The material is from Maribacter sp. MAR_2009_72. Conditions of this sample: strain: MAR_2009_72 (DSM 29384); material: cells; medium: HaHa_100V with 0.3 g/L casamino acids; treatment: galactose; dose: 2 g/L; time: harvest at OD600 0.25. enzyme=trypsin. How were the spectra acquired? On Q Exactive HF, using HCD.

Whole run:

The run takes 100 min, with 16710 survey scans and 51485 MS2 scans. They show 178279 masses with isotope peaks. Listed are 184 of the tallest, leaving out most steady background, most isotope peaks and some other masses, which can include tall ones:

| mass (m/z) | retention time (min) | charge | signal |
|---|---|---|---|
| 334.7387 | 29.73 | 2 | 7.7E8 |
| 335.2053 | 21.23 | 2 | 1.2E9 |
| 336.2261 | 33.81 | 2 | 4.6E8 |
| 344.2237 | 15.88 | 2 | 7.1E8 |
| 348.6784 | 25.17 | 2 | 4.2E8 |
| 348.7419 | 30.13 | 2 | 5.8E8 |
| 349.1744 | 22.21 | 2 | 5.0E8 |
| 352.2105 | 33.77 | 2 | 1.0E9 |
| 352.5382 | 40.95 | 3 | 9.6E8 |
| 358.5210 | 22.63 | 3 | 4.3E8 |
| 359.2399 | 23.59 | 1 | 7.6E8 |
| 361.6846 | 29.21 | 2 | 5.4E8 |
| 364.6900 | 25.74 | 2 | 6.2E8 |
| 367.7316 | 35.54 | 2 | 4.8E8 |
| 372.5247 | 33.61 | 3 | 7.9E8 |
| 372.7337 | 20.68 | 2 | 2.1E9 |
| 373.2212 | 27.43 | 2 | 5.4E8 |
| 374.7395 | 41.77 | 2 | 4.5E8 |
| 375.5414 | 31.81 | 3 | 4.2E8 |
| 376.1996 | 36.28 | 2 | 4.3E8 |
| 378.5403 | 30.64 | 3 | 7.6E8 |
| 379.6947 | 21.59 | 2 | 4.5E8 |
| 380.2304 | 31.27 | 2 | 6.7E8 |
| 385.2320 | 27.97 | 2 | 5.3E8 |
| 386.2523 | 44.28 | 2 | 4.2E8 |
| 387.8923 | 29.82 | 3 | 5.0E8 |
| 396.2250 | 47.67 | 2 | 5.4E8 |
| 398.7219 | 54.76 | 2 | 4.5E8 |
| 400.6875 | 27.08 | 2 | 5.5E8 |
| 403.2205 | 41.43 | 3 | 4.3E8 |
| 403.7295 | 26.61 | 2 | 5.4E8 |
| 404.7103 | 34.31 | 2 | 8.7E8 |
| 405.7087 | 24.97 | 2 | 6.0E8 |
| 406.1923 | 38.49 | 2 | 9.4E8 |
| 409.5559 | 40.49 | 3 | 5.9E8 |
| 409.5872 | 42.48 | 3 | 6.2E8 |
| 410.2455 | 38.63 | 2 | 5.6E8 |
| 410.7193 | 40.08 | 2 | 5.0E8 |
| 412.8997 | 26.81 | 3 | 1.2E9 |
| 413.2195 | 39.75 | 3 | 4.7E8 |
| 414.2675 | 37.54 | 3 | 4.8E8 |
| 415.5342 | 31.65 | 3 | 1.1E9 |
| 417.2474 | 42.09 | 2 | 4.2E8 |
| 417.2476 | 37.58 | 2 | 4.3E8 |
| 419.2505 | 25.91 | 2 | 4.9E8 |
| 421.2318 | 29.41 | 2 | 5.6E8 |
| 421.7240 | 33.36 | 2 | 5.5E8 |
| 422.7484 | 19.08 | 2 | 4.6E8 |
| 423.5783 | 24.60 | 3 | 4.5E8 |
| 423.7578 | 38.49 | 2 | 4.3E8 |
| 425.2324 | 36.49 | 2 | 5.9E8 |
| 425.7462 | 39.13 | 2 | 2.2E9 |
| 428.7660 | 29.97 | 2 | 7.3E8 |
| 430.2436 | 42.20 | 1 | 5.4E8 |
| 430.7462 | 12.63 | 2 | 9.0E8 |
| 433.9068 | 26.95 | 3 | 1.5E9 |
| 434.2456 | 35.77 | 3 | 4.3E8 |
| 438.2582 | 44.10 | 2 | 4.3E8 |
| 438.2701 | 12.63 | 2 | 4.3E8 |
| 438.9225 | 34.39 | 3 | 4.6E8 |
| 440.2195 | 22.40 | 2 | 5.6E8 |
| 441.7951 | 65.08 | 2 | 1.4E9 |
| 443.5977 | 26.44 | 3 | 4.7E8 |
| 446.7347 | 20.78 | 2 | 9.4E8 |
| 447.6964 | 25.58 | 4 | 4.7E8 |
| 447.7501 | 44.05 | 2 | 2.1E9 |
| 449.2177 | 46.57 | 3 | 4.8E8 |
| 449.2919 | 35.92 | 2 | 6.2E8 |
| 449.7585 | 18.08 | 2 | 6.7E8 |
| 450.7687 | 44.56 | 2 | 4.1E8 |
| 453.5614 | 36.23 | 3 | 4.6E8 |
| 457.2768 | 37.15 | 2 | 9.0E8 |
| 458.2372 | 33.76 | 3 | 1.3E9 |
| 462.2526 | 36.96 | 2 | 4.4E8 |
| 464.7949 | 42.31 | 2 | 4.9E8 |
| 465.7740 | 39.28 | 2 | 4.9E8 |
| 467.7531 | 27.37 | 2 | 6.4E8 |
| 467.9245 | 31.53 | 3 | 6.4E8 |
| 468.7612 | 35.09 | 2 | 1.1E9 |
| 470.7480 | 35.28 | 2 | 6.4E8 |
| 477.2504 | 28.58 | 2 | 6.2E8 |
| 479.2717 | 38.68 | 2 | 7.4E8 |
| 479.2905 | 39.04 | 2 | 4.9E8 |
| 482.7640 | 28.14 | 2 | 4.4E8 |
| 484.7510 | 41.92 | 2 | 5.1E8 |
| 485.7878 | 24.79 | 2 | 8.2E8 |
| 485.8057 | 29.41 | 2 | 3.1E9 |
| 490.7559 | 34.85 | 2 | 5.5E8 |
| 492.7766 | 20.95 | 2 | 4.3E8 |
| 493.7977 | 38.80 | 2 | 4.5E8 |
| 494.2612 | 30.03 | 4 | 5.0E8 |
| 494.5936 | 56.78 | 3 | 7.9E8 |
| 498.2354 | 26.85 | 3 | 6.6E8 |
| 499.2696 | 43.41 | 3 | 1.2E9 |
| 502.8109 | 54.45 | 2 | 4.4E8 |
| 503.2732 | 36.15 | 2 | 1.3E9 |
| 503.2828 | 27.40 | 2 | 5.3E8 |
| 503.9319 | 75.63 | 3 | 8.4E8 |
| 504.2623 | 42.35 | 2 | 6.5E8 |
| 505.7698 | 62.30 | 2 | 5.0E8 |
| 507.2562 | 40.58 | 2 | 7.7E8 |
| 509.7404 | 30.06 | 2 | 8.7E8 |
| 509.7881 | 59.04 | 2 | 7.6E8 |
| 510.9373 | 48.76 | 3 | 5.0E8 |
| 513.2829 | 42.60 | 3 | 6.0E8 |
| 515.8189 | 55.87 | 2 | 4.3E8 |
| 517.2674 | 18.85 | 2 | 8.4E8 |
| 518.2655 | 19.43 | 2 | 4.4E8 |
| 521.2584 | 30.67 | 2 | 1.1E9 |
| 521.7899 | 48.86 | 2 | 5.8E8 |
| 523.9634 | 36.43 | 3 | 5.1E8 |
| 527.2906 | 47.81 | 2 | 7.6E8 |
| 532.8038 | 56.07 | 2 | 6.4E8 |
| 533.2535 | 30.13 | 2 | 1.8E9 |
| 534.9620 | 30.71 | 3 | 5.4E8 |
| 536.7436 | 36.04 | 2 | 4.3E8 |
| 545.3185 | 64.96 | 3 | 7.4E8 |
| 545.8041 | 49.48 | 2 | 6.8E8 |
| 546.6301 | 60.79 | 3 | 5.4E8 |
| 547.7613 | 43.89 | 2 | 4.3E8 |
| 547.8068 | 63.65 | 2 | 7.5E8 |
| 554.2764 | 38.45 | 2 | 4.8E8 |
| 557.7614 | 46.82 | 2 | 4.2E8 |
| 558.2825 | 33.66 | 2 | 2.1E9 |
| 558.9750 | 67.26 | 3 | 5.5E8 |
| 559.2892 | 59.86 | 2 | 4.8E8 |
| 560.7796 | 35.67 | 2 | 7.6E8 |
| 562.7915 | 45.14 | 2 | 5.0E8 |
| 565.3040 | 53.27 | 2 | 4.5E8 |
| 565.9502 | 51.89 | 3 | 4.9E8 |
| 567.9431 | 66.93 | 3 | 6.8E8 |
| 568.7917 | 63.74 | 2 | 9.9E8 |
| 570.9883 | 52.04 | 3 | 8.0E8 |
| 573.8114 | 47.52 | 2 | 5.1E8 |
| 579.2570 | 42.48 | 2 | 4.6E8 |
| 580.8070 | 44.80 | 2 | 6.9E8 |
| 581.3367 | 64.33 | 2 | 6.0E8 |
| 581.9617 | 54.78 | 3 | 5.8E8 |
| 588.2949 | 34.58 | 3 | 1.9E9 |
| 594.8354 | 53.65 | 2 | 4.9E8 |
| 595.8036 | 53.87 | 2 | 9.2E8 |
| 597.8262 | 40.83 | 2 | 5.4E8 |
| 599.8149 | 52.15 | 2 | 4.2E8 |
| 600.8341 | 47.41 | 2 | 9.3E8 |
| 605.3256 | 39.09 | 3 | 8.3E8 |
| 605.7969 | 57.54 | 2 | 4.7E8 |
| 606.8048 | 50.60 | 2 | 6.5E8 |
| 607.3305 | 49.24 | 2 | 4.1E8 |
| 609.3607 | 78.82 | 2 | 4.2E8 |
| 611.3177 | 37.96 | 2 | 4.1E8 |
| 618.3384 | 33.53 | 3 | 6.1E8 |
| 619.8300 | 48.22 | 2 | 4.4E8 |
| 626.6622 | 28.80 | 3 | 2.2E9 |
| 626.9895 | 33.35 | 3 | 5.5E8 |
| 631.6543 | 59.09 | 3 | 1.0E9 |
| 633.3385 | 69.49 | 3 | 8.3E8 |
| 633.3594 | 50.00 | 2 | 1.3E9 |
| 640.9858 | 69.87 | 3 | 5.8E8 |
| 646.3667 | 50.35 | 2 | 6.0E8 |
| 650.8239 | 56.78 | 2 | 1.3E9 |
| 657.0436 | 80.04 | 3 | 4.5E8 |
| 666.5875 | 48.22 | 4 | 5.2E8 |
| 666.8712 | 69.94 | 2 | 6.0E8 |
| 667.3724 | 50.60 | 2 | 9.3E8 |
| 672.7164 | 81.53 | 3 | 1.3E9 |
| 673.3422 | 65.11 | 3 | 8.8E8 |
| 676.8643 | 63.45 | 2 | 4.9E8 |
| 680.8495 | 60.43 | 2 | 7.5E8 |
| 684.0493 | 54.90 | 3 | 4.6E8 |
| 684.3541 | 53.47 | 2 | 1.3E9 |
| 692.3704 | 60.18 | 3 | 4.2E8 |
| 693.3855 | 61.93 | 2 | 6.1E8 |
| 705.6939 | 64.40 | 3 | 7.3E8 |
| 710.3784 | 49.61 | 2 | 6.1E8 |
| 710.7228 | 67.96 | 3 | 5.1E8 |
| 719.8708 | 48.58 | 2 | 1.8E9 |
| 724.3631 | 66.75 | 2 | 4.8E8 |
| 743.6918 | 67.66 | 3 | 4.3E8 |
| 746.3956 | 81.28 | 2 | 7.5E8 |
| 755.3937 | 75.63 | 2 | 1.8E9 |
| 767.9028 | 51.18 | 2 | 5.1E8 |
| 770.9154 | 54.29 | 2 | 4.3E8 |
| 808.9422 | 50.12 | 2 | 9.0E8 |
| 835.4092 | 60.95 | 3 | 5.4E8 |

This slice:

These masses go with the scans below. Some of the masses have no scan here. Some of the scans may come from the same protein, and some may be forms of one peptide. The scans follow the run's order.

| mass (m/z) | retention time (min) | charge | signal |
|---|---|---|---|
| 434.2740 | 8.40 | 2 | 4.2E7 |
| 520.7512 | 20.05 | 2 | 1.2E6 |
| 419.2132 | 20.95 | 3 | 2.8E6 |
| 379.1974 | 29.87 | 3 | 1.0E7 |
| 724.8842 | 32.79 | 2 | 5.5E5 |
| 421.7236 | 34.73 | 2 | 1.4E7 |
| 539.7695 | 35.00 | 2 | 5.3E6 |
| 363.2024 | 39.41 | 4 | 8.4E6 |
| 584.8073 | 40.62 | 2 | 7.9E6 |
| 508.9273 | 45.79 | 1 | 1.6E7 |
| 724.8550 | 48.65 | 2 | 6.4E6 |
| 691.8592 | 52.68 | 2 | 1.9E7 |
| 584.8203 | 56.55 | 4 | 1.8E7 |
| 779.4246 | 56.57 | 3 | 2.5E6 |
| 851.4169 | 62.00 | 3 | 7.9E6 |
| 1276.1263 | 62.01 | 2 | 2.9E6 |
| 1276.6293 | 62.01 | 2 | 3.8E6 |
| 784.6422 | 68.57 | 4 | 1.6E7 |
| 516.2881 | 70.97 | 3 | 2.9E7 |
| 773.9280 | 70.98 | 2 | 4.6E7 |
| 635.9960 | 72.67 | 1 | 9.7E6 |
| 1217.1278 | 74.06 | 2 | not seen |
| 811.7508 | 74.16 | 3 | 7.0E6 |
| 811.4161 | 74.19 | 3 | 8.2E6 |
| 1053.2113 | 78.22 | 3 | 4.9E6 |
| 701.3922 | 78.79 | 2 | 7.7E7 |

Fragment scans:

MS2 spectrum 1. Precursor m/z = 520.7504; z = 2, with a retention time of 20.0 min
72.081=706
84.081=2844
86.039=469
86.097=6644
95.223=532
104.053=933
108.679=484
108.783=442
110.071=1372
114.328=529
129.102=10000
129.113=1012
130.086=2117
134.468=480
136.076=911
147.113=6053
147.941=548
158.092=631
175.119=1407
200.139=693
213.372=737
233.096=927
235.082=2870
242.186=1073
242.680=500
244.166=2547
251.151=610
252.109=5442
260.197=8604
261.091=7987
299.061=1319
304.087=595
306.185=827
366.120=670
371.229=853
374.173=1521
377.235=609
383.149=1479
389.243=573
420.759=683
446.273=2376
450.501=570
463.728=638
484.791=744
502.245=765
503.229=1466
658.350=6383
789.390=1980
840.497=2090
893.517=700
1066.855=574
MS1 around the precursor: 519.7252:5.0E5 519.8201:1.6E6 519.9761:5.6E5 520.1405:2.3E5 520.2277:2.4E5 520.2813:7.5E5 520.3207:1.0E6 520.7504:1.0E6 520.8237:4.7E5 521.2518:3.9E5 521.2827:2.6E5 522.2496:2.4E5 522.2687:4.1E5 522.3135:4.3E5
Top candidate: NHMPDGITR
Confidence in the match: good, 90%
Annotation:
m/z 86.097: Imm-L/I
m/z 104.053: Imm-M
m/z 110.071: Imm-H
m/z 129.113: Imm-R
m/z 158.092: y1-NH3
m/z 175.119: y1
m/z 235.082: b2-NH3
m/z 252.109: b2
m/z 366.120: b3-NH3
m/z 383.149: b3
m/z 446.273: y4
m/z 463.728: y8²⁺
m/z 658.350: y6
m/z 789.390: y7

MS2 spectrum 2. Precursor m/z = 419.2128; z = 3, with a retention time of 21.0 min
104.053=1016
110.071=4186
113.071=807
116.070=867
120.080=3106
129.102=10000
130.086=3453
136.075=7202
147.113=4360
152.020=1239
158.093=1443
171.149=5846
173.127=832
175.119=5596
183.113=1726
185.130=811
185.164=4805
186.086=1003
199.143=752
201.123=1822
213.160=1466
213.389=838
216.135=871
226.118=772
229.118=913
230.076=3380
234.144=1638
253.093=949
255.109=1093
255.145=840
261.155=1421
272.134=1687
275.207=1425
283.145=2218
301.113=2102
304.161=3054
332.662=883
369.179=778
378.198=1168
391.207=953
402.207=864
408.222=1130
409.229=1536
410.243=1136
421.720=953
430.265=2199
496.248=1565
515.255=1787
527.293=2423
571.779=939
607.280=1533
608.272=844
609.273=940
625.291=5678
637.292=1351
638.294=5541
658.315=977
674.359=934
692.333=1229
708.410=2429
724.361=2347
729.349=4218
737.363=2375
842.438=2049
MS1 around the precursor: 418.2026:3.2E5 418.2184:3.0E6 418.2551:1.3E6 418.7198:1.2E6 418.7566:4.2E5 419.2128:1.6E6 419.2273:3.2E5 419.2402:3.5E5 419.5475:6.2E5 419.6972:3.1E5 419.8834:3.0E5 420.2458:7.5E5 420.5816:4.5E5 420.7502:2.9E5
Top candidate: DLQDHKEDKK
Confidence in the match: tentative, 55%
Annotation:
m/z 110.071: Imm-H
m/z 129.102: y1-H2O
m/z 130.086: y1-NH3
m/z 147.113: y1
m/z 201.123: a2
m/z 229.118: b2
m/z 275.207: y2
m/z 369.179: b6²⁺
m/z 609.273: b5
m/z 737.363: b6

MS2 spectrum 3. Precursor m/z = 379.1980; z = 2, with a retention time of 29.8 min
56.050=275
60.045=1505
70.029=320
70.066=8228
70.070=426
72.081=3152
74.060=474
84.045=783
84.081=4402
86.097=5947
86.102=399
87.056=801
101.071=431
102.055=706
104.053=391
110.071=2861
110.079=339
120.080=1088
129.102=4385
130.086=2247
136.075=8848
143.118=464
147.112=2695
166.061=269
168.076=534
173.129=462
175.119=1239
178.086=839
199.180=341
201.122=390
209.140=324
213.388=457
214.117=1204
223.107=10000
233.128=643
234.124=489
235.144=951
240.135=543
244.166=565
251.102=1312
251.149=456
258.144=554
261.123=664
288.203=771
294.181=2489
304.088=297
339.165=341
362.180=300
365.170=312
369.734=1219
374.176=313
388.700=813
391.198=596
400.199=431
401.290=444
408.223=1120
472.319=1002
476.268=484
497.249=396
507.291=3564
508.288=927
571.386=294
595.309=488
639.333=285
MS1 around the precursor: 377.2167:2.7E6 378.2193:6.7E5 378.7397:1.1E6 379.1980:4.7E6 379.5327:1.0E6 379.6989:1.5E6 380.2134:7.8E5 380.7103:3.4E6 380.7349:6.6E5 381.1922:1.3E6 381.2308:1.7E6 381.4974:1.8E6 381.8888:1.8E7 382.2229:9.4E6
Top candidate: none found

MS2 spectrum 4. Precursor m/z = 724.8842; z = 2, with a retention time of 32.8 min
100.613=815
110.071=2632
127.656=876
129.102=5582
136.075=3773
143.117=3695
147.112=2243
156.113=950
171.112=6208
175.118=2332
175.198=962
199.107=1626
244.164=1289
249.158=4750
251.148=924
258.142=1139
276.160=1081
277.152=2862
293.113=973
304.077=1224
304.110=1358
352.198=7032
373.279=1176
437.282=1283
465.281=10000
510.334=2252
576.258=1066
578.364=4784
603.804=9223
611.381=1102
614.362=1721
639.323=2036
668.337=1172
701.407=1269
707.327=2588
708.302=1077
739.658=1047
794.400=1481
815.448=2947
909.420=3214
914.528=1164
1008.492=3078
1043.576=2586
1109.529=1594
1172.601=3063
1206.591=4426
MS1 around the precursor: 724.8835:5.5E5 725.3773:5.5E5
Top candidate: IYEEVNSPLKEK
Confidence in the match: firm, 99%
Annotation:
m/z 129.102: y1-H2O
m/z 136.075: Imm-Y
m/z 147.112: y1
m/z 249.158: a2
m/z 258.142: y2-H2O
m/z 276.160: y2
m/z 277.152: b2
m/z 668.337: y11²⁺
m/z 701.407: y6
m/z 815.448: y7
m/z 914.528: y8
m/z 1043.576: y9
m/z 1172.601: y10
Probable second peptide in the scan: GIAPTVDAMESTKK/2 at m/z 724.37, with b2 171.112, y7 794.400, y8 909.420, y9 1008.492, y11 1206.591

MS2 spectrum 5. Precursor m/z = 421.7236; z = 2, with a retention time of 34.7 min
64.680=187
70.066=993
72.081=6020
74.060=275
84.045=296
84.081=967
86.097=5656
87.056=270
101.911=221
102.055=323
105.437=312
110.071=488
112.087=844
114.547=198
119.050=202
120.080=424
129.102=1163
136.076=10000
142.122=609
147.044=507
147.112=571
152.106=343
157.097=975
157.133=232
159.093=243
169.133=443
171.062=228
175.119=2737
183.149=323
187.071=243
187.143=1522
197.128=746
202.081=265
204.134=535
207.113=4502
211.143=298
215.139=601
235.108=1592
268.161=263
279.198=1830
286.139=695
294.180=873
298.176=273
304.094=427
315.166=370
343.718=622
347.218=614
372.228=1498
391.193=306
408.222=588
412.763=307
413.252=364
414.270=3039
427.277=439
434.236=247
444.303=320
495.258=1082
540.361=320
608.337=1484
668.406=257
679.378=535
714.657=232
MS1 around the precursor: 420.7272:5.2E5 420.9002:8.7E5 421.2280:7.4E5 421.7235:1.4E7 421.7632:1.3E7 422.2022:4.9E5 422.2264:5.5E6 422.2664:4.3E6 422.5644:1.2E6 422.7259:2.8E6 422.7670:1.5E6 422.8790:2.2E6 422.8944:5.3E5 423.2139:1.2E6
Top candidate: YALSNFK
Confidence in the match: firm, 99%
Annotation:
m/z 84.081: Imm-K-NH3
m/z 86.097: Imm-L/I
m/z 87.056: Imm-N
m/z 120.080: Imm-F
m/z 129.102: y1-H2O
m/z 136.076: Imm-Y
m/z 147.112: y1
m/z 202.081: internal SN
m/z 207.113: a2
m/z 235.108: b2
m/z 294.180: y2
m/z 315.166: internal LSN
m/z 391.193: y3-NH3
m/z 408.222: y3
m/z 495.258: y4
m/z 608.337: y5
m/z 679.378: y6

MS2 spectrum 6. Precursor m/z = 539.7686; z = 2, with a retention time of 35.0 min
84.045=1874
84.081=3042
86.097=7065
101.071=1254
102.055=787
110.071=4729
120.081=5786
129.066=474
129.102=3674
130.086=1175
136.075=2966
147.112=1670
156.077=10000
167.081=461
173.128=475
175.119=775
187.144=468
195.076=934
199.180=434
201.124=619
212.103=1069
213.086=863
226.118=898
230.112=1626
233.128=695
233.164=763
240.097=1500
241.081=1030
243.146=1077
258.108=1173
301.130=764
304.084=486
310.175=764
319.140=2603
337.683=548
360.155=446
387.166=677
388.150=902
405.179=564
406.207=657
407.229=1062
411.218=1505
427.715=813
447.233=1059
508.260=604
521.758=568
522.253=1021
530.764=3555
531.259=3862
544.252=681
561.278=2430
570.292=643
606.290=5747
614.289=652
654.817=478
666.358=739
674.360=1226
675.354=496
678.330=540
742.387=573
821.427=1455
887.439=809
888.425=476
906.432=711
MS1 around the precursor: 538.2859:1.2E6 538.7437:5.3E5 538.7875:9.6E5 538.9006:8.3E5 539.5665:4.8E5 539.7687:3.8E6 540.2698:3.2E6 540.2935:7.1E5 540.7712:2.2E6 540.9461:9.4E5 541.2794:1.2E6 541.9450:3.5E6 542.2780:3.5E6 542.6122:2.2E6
Top candidate: QEFLNKYH
Confidence in the match: firm, 99%
Annotation:
m/z 84.045: Imm-E-H2O
m/z 84.081: Imm-K-NH3
m/z 86.097: Imm-L/I
m/z 101.071: a1
m/z 102.055: Imm-E
m/z 110.071: Imm-H
m/z 120.081: Imm-F
m/z 136.075: Imm-Y
m/z 156.077: y1
m/z 230.112: a2
m/z 240.097: b2-H2O
m/z 241.081: b2-NH3
m/z 243.146: internal NK
m/z 258.108: b2
m/z 301.130: y2-H2O
m/z 319.140: y2
m/z 337.683: y5²⁺
m/z 387.166: b3-H2O
m/z 388.150: b3-NH3
m/z 405.179: b3
m/z 406.207: internal NKY
m/z 411.218: y6²⁺
m/z 447.233: y3
m/z 530.764: precursor-H2O²⁺
m/z 531.259: precursor-NH3²⁺
m/z 544.252: y4-NH3
m/z 561.278: y4
m/z 614.289: b5-H2O
m/z 674.360: y5
m/z 742.387: b6-H2O
m/z 821.427: y6
m/z 906.432: b7-NH3

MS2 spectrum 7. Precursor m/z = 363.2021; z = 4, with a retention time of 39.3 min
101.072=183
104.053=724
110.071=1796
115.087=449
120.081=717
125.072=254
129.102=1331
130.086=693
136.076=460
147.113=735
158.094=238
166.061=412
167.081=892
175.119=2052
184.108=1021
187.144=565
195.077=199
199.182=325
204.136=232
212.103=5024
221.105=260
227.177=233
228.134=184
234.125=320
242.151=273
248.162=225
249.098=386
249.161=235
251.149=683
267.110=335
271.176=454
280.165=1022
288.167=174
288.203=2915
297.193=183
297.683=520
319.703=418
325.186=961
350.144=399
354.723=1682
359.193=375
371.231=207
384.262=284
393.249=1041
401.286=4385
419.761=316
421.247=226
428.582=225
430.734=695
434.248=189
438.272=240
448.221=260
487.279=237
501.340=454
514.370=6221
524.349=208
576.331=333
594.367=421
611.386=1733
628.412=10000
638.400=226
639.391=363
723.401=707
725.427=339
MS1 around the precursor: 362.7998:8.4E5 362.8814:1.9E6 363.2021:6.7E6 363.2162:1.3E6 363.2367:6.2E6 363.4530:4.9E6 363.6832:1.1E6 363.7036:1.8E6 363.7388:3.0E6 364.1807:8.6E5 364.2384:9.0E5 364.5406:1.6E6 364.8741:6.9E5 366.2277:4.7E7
Top candidate: MEHTILSHLQIK
Confidence in the match: good, 90%
Annotation:
m/z 101.072: Imm-Q
m/z 104.053: Imm-M
m/z 110.071: Imm-H
m/z 129.102: y1-H2O
m/z 130.086: y1-NH3
m/z 147.113: y1
m/z 319.703: y5²⁺
m/z 371.231: y3-NH3
m/z 419.761: y7²⁺
m/z 501.340: y4
m/z 638.400: y5
m/z 725.427: y6

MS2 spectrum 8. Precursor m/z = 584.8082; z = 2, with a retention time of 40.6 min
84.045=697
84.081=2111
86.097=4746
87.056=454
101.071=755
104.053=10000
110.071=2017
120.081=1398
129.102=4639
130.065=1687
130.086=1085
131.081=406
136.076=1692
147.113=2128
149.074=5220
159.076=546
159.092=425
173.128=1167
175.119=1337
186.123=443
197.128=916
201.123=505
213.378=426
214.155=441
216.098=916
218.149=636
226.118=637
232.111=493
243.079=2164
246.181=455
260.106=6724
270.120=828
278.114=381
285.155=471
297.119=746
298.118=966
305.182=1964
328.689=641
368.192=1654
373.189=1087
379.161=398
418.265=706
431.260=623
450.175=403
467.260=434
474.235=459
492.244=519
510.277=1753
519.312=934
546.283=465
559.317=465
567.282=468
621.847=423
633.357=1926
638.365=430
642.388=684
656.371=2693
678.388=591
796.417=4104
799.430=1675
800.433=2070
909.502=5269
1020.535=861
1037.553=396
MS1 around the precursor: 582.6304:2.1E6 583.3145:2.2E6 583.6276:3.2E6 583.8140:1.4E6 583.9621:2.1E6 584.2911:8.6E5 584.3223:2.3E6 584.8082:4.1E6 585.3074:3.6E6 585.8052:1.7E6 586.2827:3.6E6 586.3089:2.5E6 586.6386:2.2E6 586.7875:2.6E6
Top candidate: MQLYNTLSAK
Confidence in the match: firm, 99%
Annotation:
m/z 84.045: Imm-Q-NH3
m/z 84.081: Imm-K-NH3
m/z 86.097: Imm-L/I
m/z 87.056: Imm-N
m/z 101.071: Imm-Q
m/z 104.053: Imm-M
m/z 129.102: y1-H2O
m/z 130.086: y1-NH3
m/z 131.081: internal SA-CO
m/z 136.076: Imm-Y
m/z 147.113: y1
m/z 159.076: internal SA
m/z 201.123: y2-NH3
m/z 216.098: internal NT
m/z 218.149: y2
m/z 232.111: a2
m/z 243.079: b2-NH3
m/z 260.106: b2
m/z 278.114: internal YN
m/z 305.182: y3
m/z 373.189: b3
m/z 379.161: internal YNT
m/z 418.265: y4
m/z 492.244: internal LYNT
m/z 510.277: y9-H2O²⁺
m/z 519.312: y5
m/z 633.357: y6
m/z 796.417: y7
m/z 909.502: y8
m/z 1020.535: y9-NH3
m/z 1037.553: y9

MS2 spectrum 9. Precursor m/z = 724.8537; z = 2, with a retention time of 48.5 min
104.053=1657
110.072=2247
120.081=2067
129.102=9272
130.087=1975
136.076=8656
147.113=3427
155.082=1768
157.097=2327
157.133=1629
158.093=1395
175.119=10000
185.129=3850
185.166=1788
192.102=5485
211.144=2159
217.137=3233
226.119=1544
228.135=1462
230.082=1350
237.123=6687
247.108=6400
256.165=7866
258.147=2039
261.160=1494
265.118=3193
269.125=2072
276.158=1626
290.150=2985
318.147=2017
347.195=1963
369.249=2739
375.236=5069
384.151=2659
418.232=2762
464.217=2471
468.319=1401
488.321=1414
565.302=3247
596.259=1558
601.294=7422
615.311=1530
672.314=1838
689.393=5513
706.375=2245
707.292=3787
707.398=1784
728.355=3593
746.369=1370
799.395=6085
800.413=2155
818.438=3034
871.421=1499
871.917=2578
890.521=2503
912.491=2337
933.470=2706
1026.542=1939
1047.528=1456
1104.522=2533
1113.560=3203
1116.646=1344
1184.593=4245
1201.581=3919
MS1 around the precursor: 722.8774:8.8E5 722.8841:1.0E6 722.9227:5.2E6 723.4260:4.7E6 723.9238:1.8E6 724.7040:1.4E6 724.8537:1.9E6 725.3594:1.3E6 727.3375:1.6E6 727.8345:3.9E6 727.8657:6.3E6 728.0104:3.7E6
Top candidate: YTASNLAYFAAEK
Confidence in the match: firm, 99%
Annotation:
m/z 120.081: Imm-F
m/z 129.102: y1-H2O
m/z 130.087: y1-NH3
m/z 136.076: Imm-Y
m/z 147.113: y1
m/z 237.123: a2
m/z 247.108: b2-H2O
m/z 258.147: y2-H2O
m/z 265.118: b2
m/z 276.158: y2
m/z 290.150: internal FAA
m/z 318.147: b3-H2O
m/z 347.195: y3
m/z 418.232: y4
m/z 565.302: y5
m/z 728.355: y6
m/z 799.395: y7
m/z 912.491: y8
m/z 1026.542: y9
m/z 1113.560: y10
m/z 1184.593: y11

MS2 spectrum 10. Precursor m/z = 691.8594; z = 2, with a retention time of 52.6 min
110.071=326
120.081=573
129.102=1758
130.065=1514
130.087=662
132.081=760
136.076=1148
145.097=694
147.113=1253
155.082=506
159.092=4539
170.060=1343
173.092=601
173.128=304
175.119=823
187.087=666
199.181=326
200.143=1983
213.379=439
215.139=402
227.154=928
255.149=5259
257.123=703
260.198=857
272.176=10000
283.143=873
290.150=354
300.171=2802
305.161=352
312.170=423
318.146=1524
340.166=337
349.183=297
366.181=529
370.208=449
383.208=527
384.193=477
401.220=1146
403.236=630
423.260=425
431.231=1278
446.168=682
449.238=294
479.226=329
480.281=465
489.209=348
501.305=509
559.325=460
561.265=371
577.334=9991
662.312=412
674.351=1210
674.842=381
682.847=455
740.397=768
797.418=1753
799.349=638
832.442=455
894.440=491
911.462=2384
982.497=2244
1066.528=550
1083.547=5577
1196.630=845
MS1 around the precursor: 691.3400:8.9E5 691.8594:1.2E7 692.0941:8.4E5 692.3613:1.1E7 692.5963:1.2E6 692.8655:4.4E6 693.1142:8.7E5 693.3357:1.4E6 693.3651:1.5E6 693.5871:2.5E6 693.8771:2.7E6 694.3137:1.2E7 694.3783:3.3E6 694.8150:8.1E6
Top candidate: WLTANGYPGYLK
Confidence in the match: firm, 99%
Annotation:
m/z 129.102: y1-H2O
m/z 130.087: y1-NH3
m/z 136.076: Imm-Y
m/z 145.097: internal TA-CO
m/z 147.113: y1
m/z 155.082: internal PG
m/z 159.092: Imm-W
m/z 173.092: internal TA
m/z 215.139: internal LT
m/z 260.198: y2
m/z 272.176: a2
m/z 300.171: b2
m/z 318.146: internal GYP
m/z 383.208: b3-H2O
m/z 401.220: b3
m/z 423.260: y3
m/z 431.231: internal PGYL
m/z 480.281: y4
m/z 577.334: y5
m/z 682.847: precursor-H2O²⁺
m/z 740.397: y6
m/z 797.418: y7
m/z 894.440: y8-NH3
m/z 911.462: y8
m/z 982.497: y9
m/z 1066.528: y10-NH3
m/z 1083.547: y10
m/z 1196.630: y11

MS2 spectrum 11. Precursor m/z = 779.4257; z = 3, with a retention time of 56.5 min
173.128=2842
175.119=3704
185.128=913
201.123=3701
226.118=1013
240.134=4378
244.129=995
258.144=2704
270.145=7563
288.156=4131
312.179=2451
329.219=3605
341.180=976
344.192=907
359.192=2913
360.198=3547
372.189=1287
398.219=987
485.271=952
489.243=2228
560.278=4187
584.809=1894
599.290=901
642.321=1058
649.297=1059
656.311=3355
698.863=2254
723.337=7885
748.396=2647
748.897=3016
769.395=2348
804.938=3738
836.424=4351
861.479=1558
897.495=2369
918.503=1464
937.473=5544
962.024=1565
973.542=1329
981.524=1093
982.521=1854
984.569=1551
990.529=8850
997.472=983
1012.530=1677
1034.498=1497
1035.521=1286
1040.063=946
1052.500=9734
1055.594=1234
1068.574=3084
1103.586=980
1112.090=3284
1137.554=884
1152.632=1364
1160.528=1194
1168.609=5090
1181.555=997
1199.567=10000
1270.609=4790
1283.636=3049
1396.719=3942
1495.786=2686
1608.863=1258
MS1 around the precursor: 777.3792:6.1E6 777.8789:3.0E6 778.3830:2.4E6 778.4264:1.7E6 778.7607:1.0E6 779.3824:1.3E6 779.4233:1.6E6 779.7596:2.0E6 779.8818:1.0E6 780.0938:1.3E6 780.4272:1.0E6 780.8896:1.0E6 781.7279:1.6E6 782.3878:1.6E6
Top candidate: ISGVGSNLLVIDGVDKLGGTEHR
Confidence in the match: firm, 99%
Annotation:
m/z 173.128: a2
m/z 175.119: y1
m/z 201.123: b2
m/z 240.134: b3-H2O
m/z 244.129: internal DK
m/z 258.144: b3
m/z 312.179: y2
m/z 372.189: internal GSNL
m/z 584.809: y11²⁺
m/z 599.290: y5
m/z 642.321: y12²⁺
m/z 656.311: y6
m/z 698.863: y13²⁺
m/z 748.396: y14²⁺
m/z 748.897: y14²⁺ iso1
m/z 769.395: y7
m/z 804.938: y15²⁺
m/z 861.479: y16²⁺
m/z 897.495: y8
m/z 918.503: y17²⁺
m/z 962.024: y18²⁺
m/z 981.524: y19-H2O²⁺
m/z 990.529: y19²⁺
m/z 1040.063: y20²⁺
m/z 1068.574: y21²⁺
m/z 1103.586: y22-NH3²⁺
m/z 1112.090: y22²⁺
m/z 1168.609: y11
m/z 1283.636: y12
m/z 1396.719: y13
m/z 1495.786: y14
m/z 1608.863: y15
Probable second peptide in the scan: SSLAFDTIYAEGQR/2 at m/z 779.38, with b3 288.156, b4 359.192, y3 360.198, y4 489.243, y5 560.278, y7 836.424, y8 937.473, y9 1052.500, y10 1199.567, y11 1270.609

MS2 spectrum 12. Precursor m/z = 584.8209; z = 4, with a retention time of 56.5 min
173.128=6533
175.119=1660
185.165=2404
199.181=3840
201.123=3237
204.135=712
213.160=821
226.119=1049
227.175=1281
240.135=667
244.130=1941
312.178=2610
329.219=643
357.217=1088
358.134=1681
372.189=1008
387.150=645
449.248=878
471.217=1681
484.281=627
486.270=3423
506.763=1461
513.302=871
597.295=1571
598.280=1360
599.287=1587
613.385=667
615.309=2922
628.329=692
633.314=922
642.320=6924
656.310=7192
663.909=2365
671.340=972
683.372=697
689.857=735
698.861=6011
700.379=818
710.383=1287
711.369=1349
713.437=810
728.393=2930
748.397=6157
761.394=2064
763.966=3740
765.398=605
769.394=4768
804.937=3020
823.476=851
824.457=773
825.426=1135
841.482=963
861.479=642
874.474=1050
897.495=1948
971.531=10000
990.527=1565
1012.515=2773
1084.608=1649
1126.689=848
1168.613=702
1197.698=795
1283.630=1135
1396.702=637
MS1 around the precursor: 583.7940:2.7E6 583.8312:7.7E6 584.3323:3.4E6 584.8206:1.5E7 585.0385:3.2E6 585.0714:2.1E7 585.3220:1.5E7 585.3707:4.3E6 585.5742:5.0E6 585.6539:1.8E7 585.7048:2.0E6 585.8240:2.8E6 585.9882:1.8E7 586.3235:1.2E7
Same neutral mass as scan 11, at another charge and at about the same time. Shared peaks include that scan's y11, y12, y12²⁺, y13²⁺, y14²⁺, y15²⁺, y16²⁺ and y19²⁺.
Top candidate: ISGVGSNLLVIDGVDKLGGTEHR
Confidence in the match: firm, 99%
Annotation:
m/z 173.128: a2
m/z 175.119: y1
m/z 185.165: internal LV-CO
m/z 199.181: internal LL-CO
m/z 201.123: b2
m/z 213.160: internal LV
m/z 227.175: internal LL
m/z 240.135: b3-H2O
m/z 244.130: internal DK
m/z 312.178: y2
m/z 329.219: a4
m/z 357.217: b4
m/z 372.189: internal GSNL
m/z 387.150: internal DGVD
m/z 449.248: y8²⁺
m/z 506.763: y9²⁺
m/z 597.295: b7-H2O
m/z 598.280: b7-NH3
m/z 599.287: y5
m/z 615.309: b7
m/z 633.314: y12-H2O²⁺
m/z 642.320: y12²⁺
m/z 656.310: y6
m/z 689.857: y13-H2O²⁺
m/z 698.861: y13²⁺
m/z 710.383: b8-H2O
m/z 711.369: b8-NH3
m/z 728.393: b8
m/z 748.397: y14²⁺
m/z 769.394: y7
m/z 804.937: y15²⁺
m/z 824.457: b9-NH3
m/z 841.482: b9
m/z 861.479: y16²⁺
m/z 897.495: y8
m/z 990.527: y19²⁺
m/z 1012.515: y9
m/z 1168.613: y11
m/z 1283.630: y12
Probable second peptide in the scan: SLNDQLLPLYNSHLK/3 at m/z 585.65, with b6 671.340, y6 761.394, y7 874.474, y8 971.531, y9 1084.608, y10 1197.698

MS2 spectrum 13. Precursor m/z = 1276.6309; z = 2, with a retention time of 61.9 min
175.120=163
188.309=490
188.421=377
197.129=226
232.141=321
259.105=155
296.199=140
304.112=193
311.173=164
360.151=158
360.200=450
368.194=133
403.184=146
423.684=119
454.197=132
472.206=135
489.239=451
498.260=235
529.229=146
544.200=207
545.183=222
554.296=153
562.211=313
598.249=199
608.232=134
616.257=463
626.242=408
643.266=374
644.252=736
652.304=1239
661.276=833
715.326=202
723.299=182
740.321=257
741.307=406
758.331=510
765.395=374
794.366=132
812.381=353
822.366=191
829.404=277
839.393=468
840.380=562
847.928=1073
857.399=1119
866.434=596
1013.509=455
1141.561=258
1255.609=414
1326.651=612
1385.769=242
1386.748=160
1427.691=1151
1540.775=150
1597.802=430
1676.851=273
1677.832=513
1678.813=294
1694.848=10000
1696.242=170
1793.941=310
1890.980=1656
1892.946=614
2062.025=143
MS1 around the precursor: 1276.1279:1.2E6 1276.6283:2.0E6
Top candidate: VSDTSGNPVPGLTANQFTIYEQGR with an M+1 precursor
Confidence in the match: firm, 99%
Annotation:
m/z 175.120: y1
m/z 197.129: internal PV
m/z 232.141: y2
m/z 259.105: internal SGN
m/z 304.112: internal SDT
m/z 311.173: internal NPV
m/z 360.151: internal TSGN
m/z 360.200: y3
m/z 368.194: internal GNPV
m/z 403.184: b4
m/z 472.206: b5-H2O
m/z 489.239: y4
m/z 529.229: b6-H2O
m/z 554.296: internal PGLTAN
m/z 643.266: b7-H2O
m/z 644.252: b7-NH3
m/z 652.304: y5
m/z 661.276: b7
m/z 740.321: b8-H2O
m/z 741.307: b8-NH3
m/z 758.331: b8
m/z 765.395: y6
m/z 829.404: a9
m/z 839.393: b9-H2O
m/z 840.380: b9-NH3
m/z 847.928: y15²⁺
m/z 857.399: b9
m/z 866.434: y7
m/z 1013.509: y8
m/z 1141.561: y9
m/z 1255.609: y10
m/z 1326.651: y11
m/z 1427.691: y12
m/z 1540.775: y13
m/z 1597.802: y14
m/z 1676.851: y15-H2O
m/z 1677.832: y15-NH3
m/z 1694.848: y15
m/z 1793.941: y16
m/z 1890.980: y17
m/z 2062.025: y19

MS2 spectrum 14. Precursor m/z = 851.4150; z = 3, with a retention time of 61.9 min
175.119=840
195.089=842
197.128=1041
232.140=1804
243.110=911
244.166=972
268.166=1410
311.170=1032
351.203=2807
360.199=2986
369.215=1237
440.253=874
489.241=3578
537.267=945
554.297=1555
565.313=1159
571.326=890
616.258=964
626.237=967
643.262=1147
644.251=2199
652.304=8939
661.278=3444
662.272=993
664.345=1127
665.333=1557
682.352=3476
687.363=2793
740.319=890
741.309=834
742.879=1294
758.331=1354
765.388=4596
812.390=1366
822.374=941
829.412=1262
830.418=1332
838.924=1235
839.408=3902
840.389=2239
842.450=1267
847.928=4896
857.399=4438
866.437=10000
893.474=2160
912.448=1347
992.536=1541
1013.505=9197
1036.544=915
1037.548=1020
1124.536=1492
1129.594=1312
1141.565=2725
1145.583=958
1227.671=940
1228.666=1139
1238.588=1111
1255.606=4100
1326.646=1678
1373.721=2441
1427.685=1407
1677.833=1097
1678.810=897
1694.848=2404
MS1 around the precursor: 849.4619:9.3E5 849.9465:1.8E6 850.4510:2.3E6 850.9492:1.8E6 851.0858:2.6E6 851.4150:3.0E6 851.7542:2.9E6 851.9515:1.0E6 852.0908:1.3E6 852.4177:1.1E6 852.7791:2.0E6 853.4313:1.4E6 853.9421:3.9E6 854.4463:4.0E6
Top candidate: VSDTSGNPVPGLTANQFTIYEQGR with an M+1 precursor
Confidence in the match: firm, 99%
Annotation:
m/z 175.119: y1
m/z 197.128: internal PV
m/z 232.140: y2
m/z 243.110: internal NQ
m/z 268.166: internal PGL
m/z 311.170: internal NPV
m/z 351.203: internal PVPG
m/z 360.199: y3
m/z 369.215: internal PGLT
m/z 440.253: internal PGLTA
m/z 489.241: y4
m/z 554.297: internal PGLTAN
m/z 643.262: b7-H2O
m/z 644.251: b7-NH3
m/z 652.304: y5
m/z 661.278: b7
m/z 740.319: b8-H2O
m/z 741.309: b8-NH3
m/z 758.331: b8
m/z 765.388: y6
m/z 838.924: y15-H2O²⁺
m/z 839.408: y15-NH3²⁺
m/z 847.928: y15²⁺
m/z 857.399: b9
m/z 866.437: y7
m/z 1013.505: y8
m/z 1141.565: y9
m/z 1238.588: y10-NH3
m/z 1255.606: y10
m/z 1326.646: y11
m/z 1427.685: y12
m/z 1677.833: y15-NH3
m/z 1694.848: y15

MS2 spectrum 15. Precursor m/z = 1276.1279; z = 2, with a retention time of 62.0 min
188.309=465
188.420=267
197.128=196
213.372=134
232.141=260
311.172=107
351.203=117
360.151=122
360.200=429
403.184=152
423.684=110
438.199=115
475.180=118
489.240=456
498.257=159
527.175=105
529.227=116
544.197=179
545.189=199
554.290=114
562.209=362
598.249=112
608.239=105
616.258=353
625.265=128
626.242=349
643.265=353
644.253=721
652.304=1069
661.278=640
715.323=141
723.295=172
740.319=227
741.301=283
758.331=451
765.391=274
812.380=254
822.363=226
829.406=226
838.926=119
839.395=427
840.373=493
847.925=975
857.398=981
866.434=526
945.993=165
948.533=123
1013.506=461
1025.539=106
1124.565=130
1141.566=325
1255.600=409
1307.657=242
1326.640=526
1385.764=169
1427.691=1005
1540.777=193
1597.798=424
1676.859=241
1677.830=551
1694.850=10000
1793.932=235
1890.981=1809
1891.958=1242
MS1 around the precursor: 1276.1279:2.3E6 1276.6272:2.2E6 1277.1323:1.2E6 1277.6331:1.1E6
Top candidate: VSDTSGNPVPGLTANQFTIYEQGR
Confidence in the match: firm, 99%
Annotation:
m/z 197.128: internal PV
m/z 232.141: y2
m/z 311.172: internal NPV
m/z 351.203: internal PVPG
m/z 360.151: internal TSGN
m/z 360.200: y3
m/z 403.184: b4
m/z 489.240: y4
m/z 529.227: b6-H2O
m/z 554.290: internal PGLTAN
m/z 643.265: b7-H2O
m/z 644.253: b7-NH3
m/z 652.304: y5
m/z 661.278: b7
m/z 740.319: b8-H2O
m/z 741.301: b8-NH3
m/z 758.331: b8
m/z 765.391: y6
m/z 829.406: a9
m/z 838.926: y15-H2O²⁺
m/z 839.395: b9-H2O
m/z 840.373: b9-NH3
m/z 847.925: y15²⁺
m/z 857.398: b9
m/z 866.434: y7
m/z 945.993: y17²⁺
m/z 1013.506: y8
m/z 1124.565: b12
m/z 1141.566: y9
m/z 1255.600: y10
m/z 1326.640: y11
m/z 1427.691: y12
m/z 1540.777: y13
m/z 1597.798: y14
m/z 1676.859: y15-H2O
m/z 1677.830: y15-NH3
m/z 1694.850: y15
m/z 1793.932: y16
m/z 1890.981: y17

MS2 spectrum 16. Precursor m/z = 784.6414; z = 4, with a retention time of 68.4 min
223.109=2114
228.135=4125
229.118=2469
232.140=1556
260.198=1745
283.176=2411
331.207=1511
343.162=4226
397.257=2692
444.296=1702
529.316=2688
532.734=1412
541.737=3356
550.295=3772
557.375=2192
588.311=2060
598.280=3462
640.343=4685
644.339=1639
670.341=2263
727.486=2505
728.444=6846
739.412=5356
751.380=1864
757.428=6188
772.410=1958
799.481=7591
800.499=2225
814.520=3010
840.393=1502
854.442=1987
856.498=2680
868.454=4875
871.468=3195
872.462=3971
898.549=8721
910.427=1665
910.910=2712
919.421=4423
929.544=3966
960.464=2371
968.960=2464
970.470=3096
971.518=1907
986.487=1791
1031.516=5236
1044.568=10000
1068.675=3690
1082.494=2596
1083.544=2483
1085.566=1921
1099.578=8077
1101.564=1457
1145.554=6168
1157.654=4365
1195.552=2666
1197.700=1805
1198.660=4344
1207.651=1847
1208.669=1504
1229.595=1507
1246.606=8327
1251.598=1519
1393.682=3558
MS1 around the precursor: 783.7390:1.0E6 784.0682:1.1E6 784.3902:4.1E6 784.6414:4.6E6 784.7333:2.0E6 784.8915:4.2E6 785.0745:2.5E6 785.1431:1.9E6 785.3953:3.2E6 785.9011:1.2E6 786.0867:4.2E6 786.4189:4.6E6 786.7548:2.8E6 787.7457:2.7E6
Top candidate: INDPGKFVIDVVGTDGNFTNYEVNEHLK with an M+1 precursor
Confidence in the match: firm, 99%
Annotation:
m/z 228.135: b2
m/z 229.118: internal ID
m/z 260.198: y2
m/z 283.176: internal PGK
m/z 343.162: b3
m/z 397.257: y3
m/z 529.316: internal PGKFV
m/z 550.295: b10²⁺
m/z 640.343: y5
m/z 739.412: y6
m/z 840.393: y14²⁺
m/z 854.442: b8-NH3
m/z 868.454: y7
m/z 871.468: b8
m/z 910.427: y16-H2O²⁺
m/z 910.910: y16-NH3²⁺
m/z 919.421: y16²⁺
m/z 968.960: y17²⁺
m/z 986.487: b19-H2O²⁺
m/z 1031.516: y8
m/z 1099.578: b10
m/z 1145.554: y9
m/z 1198.660: b11
m/z 1229.595: y10-NH3
m/z 1246.606: y10
m/z 1393.682: y11

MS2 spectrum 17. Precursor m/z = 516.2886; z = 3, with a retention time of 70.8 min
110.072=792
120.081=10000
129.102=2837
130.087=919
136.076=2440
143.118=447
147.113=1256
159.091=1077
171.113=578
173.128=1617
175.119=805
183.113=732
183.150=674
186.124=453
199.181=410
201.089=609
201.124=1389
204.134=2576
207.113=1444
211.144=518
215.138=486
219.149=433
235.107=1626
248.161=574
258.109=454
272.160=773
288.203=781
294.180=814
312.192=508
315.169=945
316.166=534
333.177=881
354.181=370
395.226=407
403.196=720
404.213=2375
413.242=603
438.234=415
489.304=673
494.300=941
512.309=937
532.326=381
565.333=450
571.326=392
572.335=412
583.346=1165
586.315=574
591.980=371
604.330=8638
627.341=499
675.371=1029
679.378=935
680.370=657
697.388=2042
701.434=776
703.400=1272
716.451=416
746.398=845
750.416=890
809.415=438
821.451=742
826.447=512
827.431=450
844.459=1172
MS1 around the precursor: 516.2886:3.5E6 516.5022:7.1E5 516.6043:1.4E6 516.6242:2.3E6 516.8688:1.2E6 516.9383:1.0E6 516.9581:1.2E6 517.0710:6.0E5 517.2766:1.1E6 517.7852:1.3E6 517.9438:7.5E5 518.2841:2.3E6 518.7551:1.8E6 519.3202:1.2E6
Top candidate: TPITVANFVSLAEGK
Confidence in the match: firm, 99%
Annotation:
m/z 120.081: Imm-F
m/z 129.102: y1-H2O
m/z 130.087: y1-NH3
m/z 147.113: y1
m/z 171.113: a2
m/z 173.128: internal TV-CO
m/z 183.113: internal TV-H2O
m/z 183.150: internal PI-CO
m/z 186.124: y2-H2O
m/z 201.089: internal AE
m/z 201.124: internal TV
m/z 204.134: y2
m/z 211.144: internal PI
m/z 215.138: internal IT
m/z 258.109: internal AEG
m/z 272.160: internal TVA
m/z 294.180: b3-H2O
m/z 312.192: b3
m/z 315.169: y3-H2O
m/z 333.177: y3
m/z 395.226: b4-H2O
m/z 404.213: y4
m/z 413.242: b4
m/z 494.300: b5-H2O
m/z 512.309: b5
m/z 565.333: b6-H2O
m/z 583.346: b6
m/z 586.315: y6-H2O
m/z 604.330: y6
m/z 679.378: b7-H2O
m/z 697.388: b7
m/z 703.400: y7
m/z 826.447: b8-H2O
m/z 827.431: b8-NH3
m/z 844.459: b8

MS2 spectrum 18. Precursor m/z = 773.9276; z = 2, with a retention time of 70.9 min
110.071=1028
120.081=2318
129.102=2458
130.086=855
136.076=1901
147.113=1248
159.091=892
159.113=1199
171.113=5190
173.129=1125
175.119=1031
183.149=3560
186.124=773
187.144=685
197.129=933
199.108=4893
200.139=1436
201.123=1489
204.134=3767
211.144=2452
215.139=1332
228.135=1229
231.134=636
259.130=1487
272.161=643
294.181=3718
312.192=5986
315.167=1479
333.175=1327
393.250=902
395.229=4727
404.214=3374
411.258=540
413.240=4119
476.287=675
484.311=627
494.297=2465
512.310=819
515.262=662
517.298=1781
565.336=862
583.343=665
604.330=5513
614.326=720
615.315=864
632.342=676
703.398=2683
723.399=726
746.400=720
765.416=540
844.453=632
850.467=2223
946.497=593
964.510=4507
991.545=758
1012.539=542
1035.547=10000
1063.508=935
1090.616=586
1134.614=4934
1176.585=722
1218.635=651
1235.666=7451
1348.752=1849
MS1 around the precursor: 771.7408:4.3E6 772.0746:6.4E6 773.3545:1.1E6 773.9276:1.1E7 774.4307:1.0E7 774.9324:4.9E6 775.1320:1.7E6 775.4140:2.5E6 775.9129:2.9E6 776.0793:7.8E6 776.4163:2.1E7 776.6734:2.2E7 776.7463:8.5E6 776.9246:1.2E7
The same neutral mass as scan 17, in a different charge state and at about the same time. The peaks in common include scan 17's b6, b8, y1, y2, y3, y4, y6 and y7.
Top candidate: TPITVANFVSLAEGK
Confidence in the match: firm, 99%
Annotation:
m/z 120.081: Imm-F
m/z 129.102: y1-H2O
m/z 130.086: y1-NH3
m/z 147.113: y1
m/z 171.113: a2
m/z 173.129: internal TV-CO
m/z 183.149: internal PI-CO
m/z 186.124: y2-H2O
m/z 187.144: internal IT-CO
m/z 197.129: internal IT-H2O
m/z 199.108: b2
m/z 201.123: internal TV
m/z 204.134: y2
m/z 211.144: internal PI
m/z 215.139: internal IT
m/z 272.161: internal TVA
m/z 294.181: b3-H2O
m/z 312.192: b3
m/z 315.167: y3-H2O
m/z 333.175: y3
m/z 395.229: b4-H2O
m/z 404.214: y4
m/z 411.258: internal PITV
m/z 413.240: b4
m/z 484.311: a5
m/z 494.297: b5-H2O
m/z 512.310: b5
m/z 517.298: y5
m/z 565.336: b6-H2O
m/z 583.343: b6
m/z 604.330: y6
m/z 703.398: y7
m/z 723.399: y14²⁺
m/z 765.416: precursor-NH3²⁺
m/z 844.453: b8
m/z 850.467: y8
m/z 946.497: y9-H2O
m/z 964.510: y9
m/z 1012.539: b10-H2O
m/z 1035.547: y10
m/z 1134.614: y11
m/z 1218.635: y12-NH3
m/z 1235.666: y12
m/z 1348.752: y13

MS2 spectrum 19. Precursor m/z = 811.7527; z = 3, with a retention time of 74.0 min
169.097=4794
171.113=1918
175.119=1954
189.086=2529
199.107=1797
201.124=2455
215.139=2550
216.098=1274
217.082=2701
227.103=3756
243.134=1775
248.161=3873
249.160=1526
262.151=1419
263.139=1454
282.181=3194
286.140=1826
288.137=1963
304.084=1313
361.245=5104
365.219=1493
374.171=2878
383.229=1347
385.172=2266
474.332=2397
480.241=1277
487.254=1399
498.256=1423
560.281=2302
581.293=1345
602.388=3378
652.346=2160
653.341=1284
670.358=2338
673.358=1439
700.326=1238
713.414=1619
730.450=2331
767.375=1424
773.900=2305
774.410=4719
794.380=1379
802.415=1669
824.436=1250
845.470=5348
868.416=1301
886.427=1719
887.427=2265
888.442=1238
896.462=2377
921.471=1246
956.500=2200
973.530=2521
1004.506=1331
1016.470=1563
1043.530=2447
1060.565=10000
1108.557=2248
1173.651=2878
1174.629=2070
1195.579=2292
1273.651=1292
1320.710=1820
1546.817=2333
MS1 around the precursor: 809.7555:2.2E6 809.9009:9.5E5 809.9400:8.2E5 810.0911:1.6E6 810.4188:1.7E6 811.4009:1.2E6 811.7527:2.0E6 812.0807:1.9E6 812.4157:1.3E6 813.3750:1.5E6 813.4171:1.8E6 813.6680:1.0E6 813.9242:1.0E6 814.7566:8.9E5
Top candidate: SEPAITWTPEFLSQDQGAILTK with an M+1 precursor
Confidence in the match: firm, 99%
Annotation:
m/z 169.097: internal PA
m/z 171.113: internal TP-CO
m/z 189.086: a2
m/z 199.107: internal TP
m/z 201.124: internal LS
m/z 215.139: internal IT
m/z 216.098: internal SQ
m/z 217.082: b2
m/z 227.103: internal EP
m/z 248.161: y2
m/z 282.181: internal PAI
m/z 286.140: a3
m/z 288.137: internal TW
m/z 361.245: y3
m/z 374.171: internal PEF
m/z 383.229: internal PAIT
m/z 385.172: b4
m/z 474.332: y4
m/z 480.241: b5-H2O
m/z 487.254: internal PEFL
m/z 498.256: b5
m/z 581.293: b6-H2O
m/z 602.388: y6
m/z 652.346: y12-NH3²⁺
m/z 670.358: internal PAITWT
m/z 713.414: y7-NH3
m/z 730.450: y7
m/z 767.375: b7-H2O
m/z 773.900: y14²⁺
m/z 824.436: y15²⁺
m/z 845.470: y8
m/z 868.416: b8-H2O
m/z 886.427: b8
m/z 887.427: b8 iso1
m/z 956.500: y9-NH3
m/z 973.530: y9
m/z 1043.530: y10-NH3
m/z 1060.565: y10
m/z 1173.651: y11
m/z 1320.710: y12
m/z 1546.817: y14

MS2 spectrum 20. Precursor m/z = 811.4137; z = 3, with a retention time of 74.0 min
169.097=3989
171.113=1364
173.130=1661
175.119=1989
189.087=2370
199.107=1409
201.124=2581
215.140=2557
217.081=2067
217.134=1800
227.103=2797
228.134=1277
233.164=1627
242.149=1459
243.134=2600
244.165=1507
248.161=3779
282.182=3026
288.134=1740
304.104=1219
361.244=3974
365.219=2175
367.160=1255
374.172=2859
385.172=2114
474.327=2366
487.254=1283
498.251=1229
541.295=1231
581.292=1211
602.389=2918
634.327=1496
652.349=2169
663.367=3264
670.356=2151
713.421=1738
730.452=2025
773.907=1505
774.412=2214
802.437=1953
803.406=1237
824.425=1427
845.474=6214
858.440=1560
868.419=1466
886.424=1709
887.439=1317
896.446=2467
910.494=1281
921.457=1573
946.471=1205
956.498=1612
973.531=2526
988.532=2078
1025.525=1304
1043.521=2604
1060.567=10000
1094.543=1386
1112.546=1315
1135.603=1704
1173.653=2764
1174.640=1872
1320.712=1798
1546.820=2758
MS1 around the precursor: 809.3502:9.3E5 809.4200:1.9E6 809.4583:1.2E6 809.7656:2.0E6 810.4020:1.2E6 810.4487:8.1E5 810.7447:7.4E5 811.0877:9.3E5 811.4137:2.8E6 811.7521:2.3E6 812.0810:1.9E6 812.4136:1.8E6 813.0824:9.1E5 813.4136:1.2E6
Top candidate: SEPAITWTPEFLSQDQGAILTK
Confidence in the match: firm, 99%
Annotation:
m/z 169.097: internal PA
m/z 171.113: internal TP-CO
m/z 173.130: internal LS-CO
m/z 189.087: a2
m/z 199.107: internal TP
m/z 201.124: internal LS
m/z 215.140: internal IT
m/z 217.081: b2
m/z 227.103: internal EP
m/z 242.149: internal GAI
m/z 248.161: y2
m/z 282.182: internal PAI
m/z 288.134: internal TW
m/z 361.244: y3
m/z 367.160: b4-H2O
m/z 374.172: internal PEF
m/z 385.172: b4
m/z 474.327: y4
m/z 487.254: internal PEFL
m/z 498.251: b5
m/z 581.292: b6-H2O
m/z 602.389: y6
m/z 652.349: y12-NH3²⁺
m/z 670.356: internal PAITWT
m/z 713.421: y7-NH3
m/z 730.452: y7
m/z 773.907: y14²⁺
m/z 774.412: y14²⁺ iso1
m/z 824.425: y15²⁺
m/z 845.474: y8
m/z 858.440: a8
m/z 868.419: b8-H2O
m/z 886.424: b8
m/z 956.498: y9-NH3
m/z 973.531: y9
m/z 1043.521: y10-NH3
m/z 1060.567: y10
m/z 1112.546: b10
m/z 1173.653: y11
m/z 1320.712: y12
m/z 1546.820: y14

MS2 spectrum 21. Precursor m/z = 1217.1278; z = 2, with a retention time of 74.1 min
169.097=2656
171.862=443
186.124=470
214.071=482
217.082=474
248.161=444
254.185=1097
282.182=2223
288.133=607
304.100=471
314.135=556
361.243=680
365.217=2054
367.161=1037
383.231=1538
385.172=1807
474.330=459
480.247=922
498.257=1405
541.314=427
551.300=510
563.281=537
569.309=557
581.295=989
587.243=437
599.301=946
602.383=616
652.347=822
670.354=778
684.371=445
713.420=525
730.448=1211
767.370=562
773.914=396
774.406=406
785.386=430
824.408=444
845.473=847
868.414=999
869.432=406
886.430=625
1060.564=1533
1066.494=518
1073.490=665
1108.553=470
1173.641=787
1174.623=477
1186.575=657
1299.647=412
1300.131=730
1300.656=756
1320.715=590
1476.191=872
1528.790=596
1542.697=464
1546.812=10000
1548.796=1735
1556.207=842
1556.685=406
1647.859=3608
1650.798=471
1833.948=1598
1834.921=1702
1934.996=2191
Top candidate: SEPAITWTPEFLSQDQGAILTK with an M+1 precursor
Confidence in the match: firm, 99%
Annotation:
m/z 169.097: internal PA
m/z 217.082: b2
m/z 248.161: y2
m/z 282.182: internal PAI
m/z 288.133: internal TW
m/z 314.135: b3
m/z 361.243: y3
m/z 367.161: b4-H2O
m/z 383.231: internal PAIT
m/z 385.172: b4
m/z 474.330: y4
m/z 480.247: b5-H2O
m/z 498.257: b5
m/z 569.309: internal PAITW
m/z 581.295: b6-H2O
m/z 599.301: b6
m/z 602.383: y6
m/z 652.347: y12-NH3²⁺
m/z 670.354: internal PAITWT
m/z 713.420: y7-NH3
m/z 730.448: y7
m/z 767.370: b7-H2O
m/z 773.914: y14²⁺
m/z 785.386: b7
m/z 845.473: y8
m/z 868.414: b8-H2O
m/z 886.430: b8
m/z 1060.564: y10
m/z 1173.641: y11
m/z 1320.715: y12
m/z 1528.790: y14-H2O
m/z 1546.812: y14
m/z 1647.859: y15
m/z 1833.948: y16
m/z 1934.996: y17

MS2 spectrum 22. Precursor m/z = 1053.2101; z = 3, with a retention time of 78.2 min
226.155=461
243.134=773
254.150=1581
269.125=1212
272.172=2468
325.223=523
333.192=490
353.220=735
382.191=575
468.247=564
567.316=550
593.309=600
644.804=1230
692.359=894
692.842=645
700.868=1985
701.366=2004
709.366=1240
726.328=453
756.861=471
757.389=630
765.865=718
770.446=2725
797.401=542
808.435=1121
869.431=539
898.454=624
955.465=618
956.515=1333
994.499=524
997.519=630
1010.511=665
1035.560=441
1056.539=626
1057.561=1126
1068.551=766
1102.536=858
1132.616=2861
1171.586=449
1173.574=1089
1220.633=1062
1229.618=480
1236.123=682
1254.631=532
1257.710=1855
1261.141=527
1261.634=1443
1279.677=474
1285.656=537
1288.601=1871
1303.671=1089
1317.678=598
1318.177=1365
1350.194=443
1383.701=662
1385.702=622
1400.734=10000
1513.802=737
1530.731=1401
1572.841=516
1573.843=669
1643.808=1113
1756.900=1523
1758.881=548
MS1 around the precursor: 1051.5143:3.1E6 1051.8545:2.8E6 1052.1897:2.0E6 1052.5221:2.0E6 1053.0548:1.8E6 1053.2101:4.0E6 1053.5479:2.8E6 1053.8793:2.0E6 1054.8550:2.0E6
Top candidate: MLHISNTTGFADLELLPGNPNIVYAAAWK with an M+1 precursor
Confidence in the match: firm, 99%
Annotation:
m/z 243.134: internal LE
m/z 269.125: internal PGN
m/z 333.192: y2
m/z 382.191: b3
m/z 593.309: internal PGNPNI
m/z 644.804: b12²⁺
m/z 692.359: y13-NH3²⁺
m/z 700.868: y13²⁺
m/z 701.366: y13²⁺ iso1
m/z 709.366: y6
m/z 756.861: b14-H2O²⁺
m/z 765.865: b14²⁺
m/z 797.401: b7
m/z 808.435: y7
m/z 898.454: b8
m/z 955.465: b9
m/z 1035.560: y9
m/z 1102.536: b10
m/z 1132.616: y10
m/z 1173.574: b11
m/z 1288.601: b12
m/z 1303.671: y12
m/z 1383.701: y13-NH3
m/z 1400.734: y13
m/z 1513.802: y14
m/z 1530.731: b14
m/z 1643.808: b15
m/z 1756.900: b16

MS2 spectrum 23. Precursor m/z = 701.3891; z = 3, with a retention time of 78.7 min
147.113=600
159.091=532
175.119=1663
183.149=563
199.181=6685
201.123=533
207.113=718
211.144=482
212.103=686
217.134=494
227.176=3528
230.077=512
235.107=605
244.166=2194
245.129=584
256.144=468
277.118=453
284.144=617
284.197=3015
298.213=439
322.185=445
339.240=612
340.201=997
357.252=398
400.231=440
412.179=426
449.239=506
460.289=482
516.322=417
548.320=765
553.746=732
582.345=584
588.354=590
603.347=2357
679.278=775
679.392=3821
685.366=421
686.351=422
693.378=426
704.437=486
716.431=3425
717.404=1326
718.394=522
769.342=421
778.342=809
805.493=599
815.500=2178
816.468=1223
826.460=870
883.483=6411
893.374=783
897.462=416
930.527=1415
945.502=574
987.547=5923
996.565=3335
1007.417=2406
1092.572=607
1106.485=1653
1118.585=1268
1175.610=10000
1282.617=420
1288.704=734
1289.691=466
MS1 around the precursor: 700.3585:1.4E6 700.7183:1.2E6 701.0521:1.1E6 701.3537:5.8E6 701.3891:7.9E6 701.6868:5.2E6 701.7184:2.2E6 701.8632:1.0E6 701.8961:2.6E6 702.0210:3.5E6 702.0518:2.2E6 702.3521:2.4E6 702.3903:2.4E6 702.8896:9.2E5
Top candidate: ILAPWPNAEASFTYALIPK
Confidence in the match: tentative, 60%
Annotation:
m/z 147.113: y1
m/z 159.091: Imm-W
m/z 199.181: a2
m/z 227.176: b2
m/z 244.166: y2
m/z 298.213: b3
m/z 339.240: y3-H2O
m/z 357.252: y3
m/z 704.437: y6

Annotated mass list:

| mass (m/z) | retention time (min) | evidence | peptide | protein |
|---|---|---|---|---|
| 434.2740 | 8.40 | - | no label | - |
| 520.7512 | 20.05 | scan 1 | NHMPDGITR | - |
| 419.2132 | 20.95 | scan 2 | DLQDHKEDKK (uncertain) | trhO, if the peptide is right |
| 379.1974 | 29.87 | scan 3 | no label | - |
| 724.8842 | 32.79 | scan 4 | IYEEVNSPLKEK | - |
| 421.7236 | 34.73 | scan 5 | YALSNFK | - |
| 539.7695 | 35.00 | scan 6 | QEFLNKYH | - |
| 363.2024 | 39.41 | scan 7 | MEHTILSHLQIK | - |
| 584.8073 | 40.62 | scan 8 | MQLYNTLSAK | trhO |
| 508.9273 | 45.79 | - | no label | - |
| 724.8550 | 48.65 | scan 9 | YTASNLAYFAAEK | - |
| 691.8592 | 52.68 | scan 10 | WLTANGYPGYLK | - |
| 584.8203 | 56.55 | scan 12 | ISGVGSNLLVIDGVDKLGGTEHR | - |
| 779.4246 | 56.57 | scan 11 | ISGVGSNLLVIDGVDKLGGTEHR | - |
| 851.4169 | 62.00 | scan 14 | VSDTSGNPVPGLTANQFTIYEQGR with an M+1 precursor | - |
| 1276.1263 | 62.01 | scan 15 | VSDTSGNPVPGLTANQFTIYEQGR | - |
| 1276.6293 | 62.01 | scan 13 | VSDTSGNPVPGLTANQFTIYEQGR with an M+1 precursor | - |
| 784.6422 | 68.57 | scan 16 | INDPGKFVIDVVGTDGNFTNYEVNEHLK with an M+1 precursor | - |
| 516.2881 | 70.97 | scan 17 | TPITVANFVSLAEGK | - |
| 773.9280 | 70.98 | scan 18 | TPITVANFVSLAEGK | - |
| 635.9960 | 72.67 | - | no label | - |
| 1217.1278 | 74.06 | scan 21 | SEPAITWTPEFLSQDQGAILTK with an M+1 precursor | - |
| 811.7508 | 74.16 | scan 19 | SEPAITWTPEFLSQDQGAILTK with an M+1 precursor | - |
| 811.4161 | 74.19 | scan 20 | SEPAITWTPEFLSQDQGAILTK | - |
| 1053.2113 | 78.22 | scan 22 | MLHISNTTGFADLELLPGNPNIVYAAAWK with an M+1 precursor | - |
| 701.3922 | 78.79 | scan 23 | ILAPWPNAEASFTYALIPK (uncertain) | - |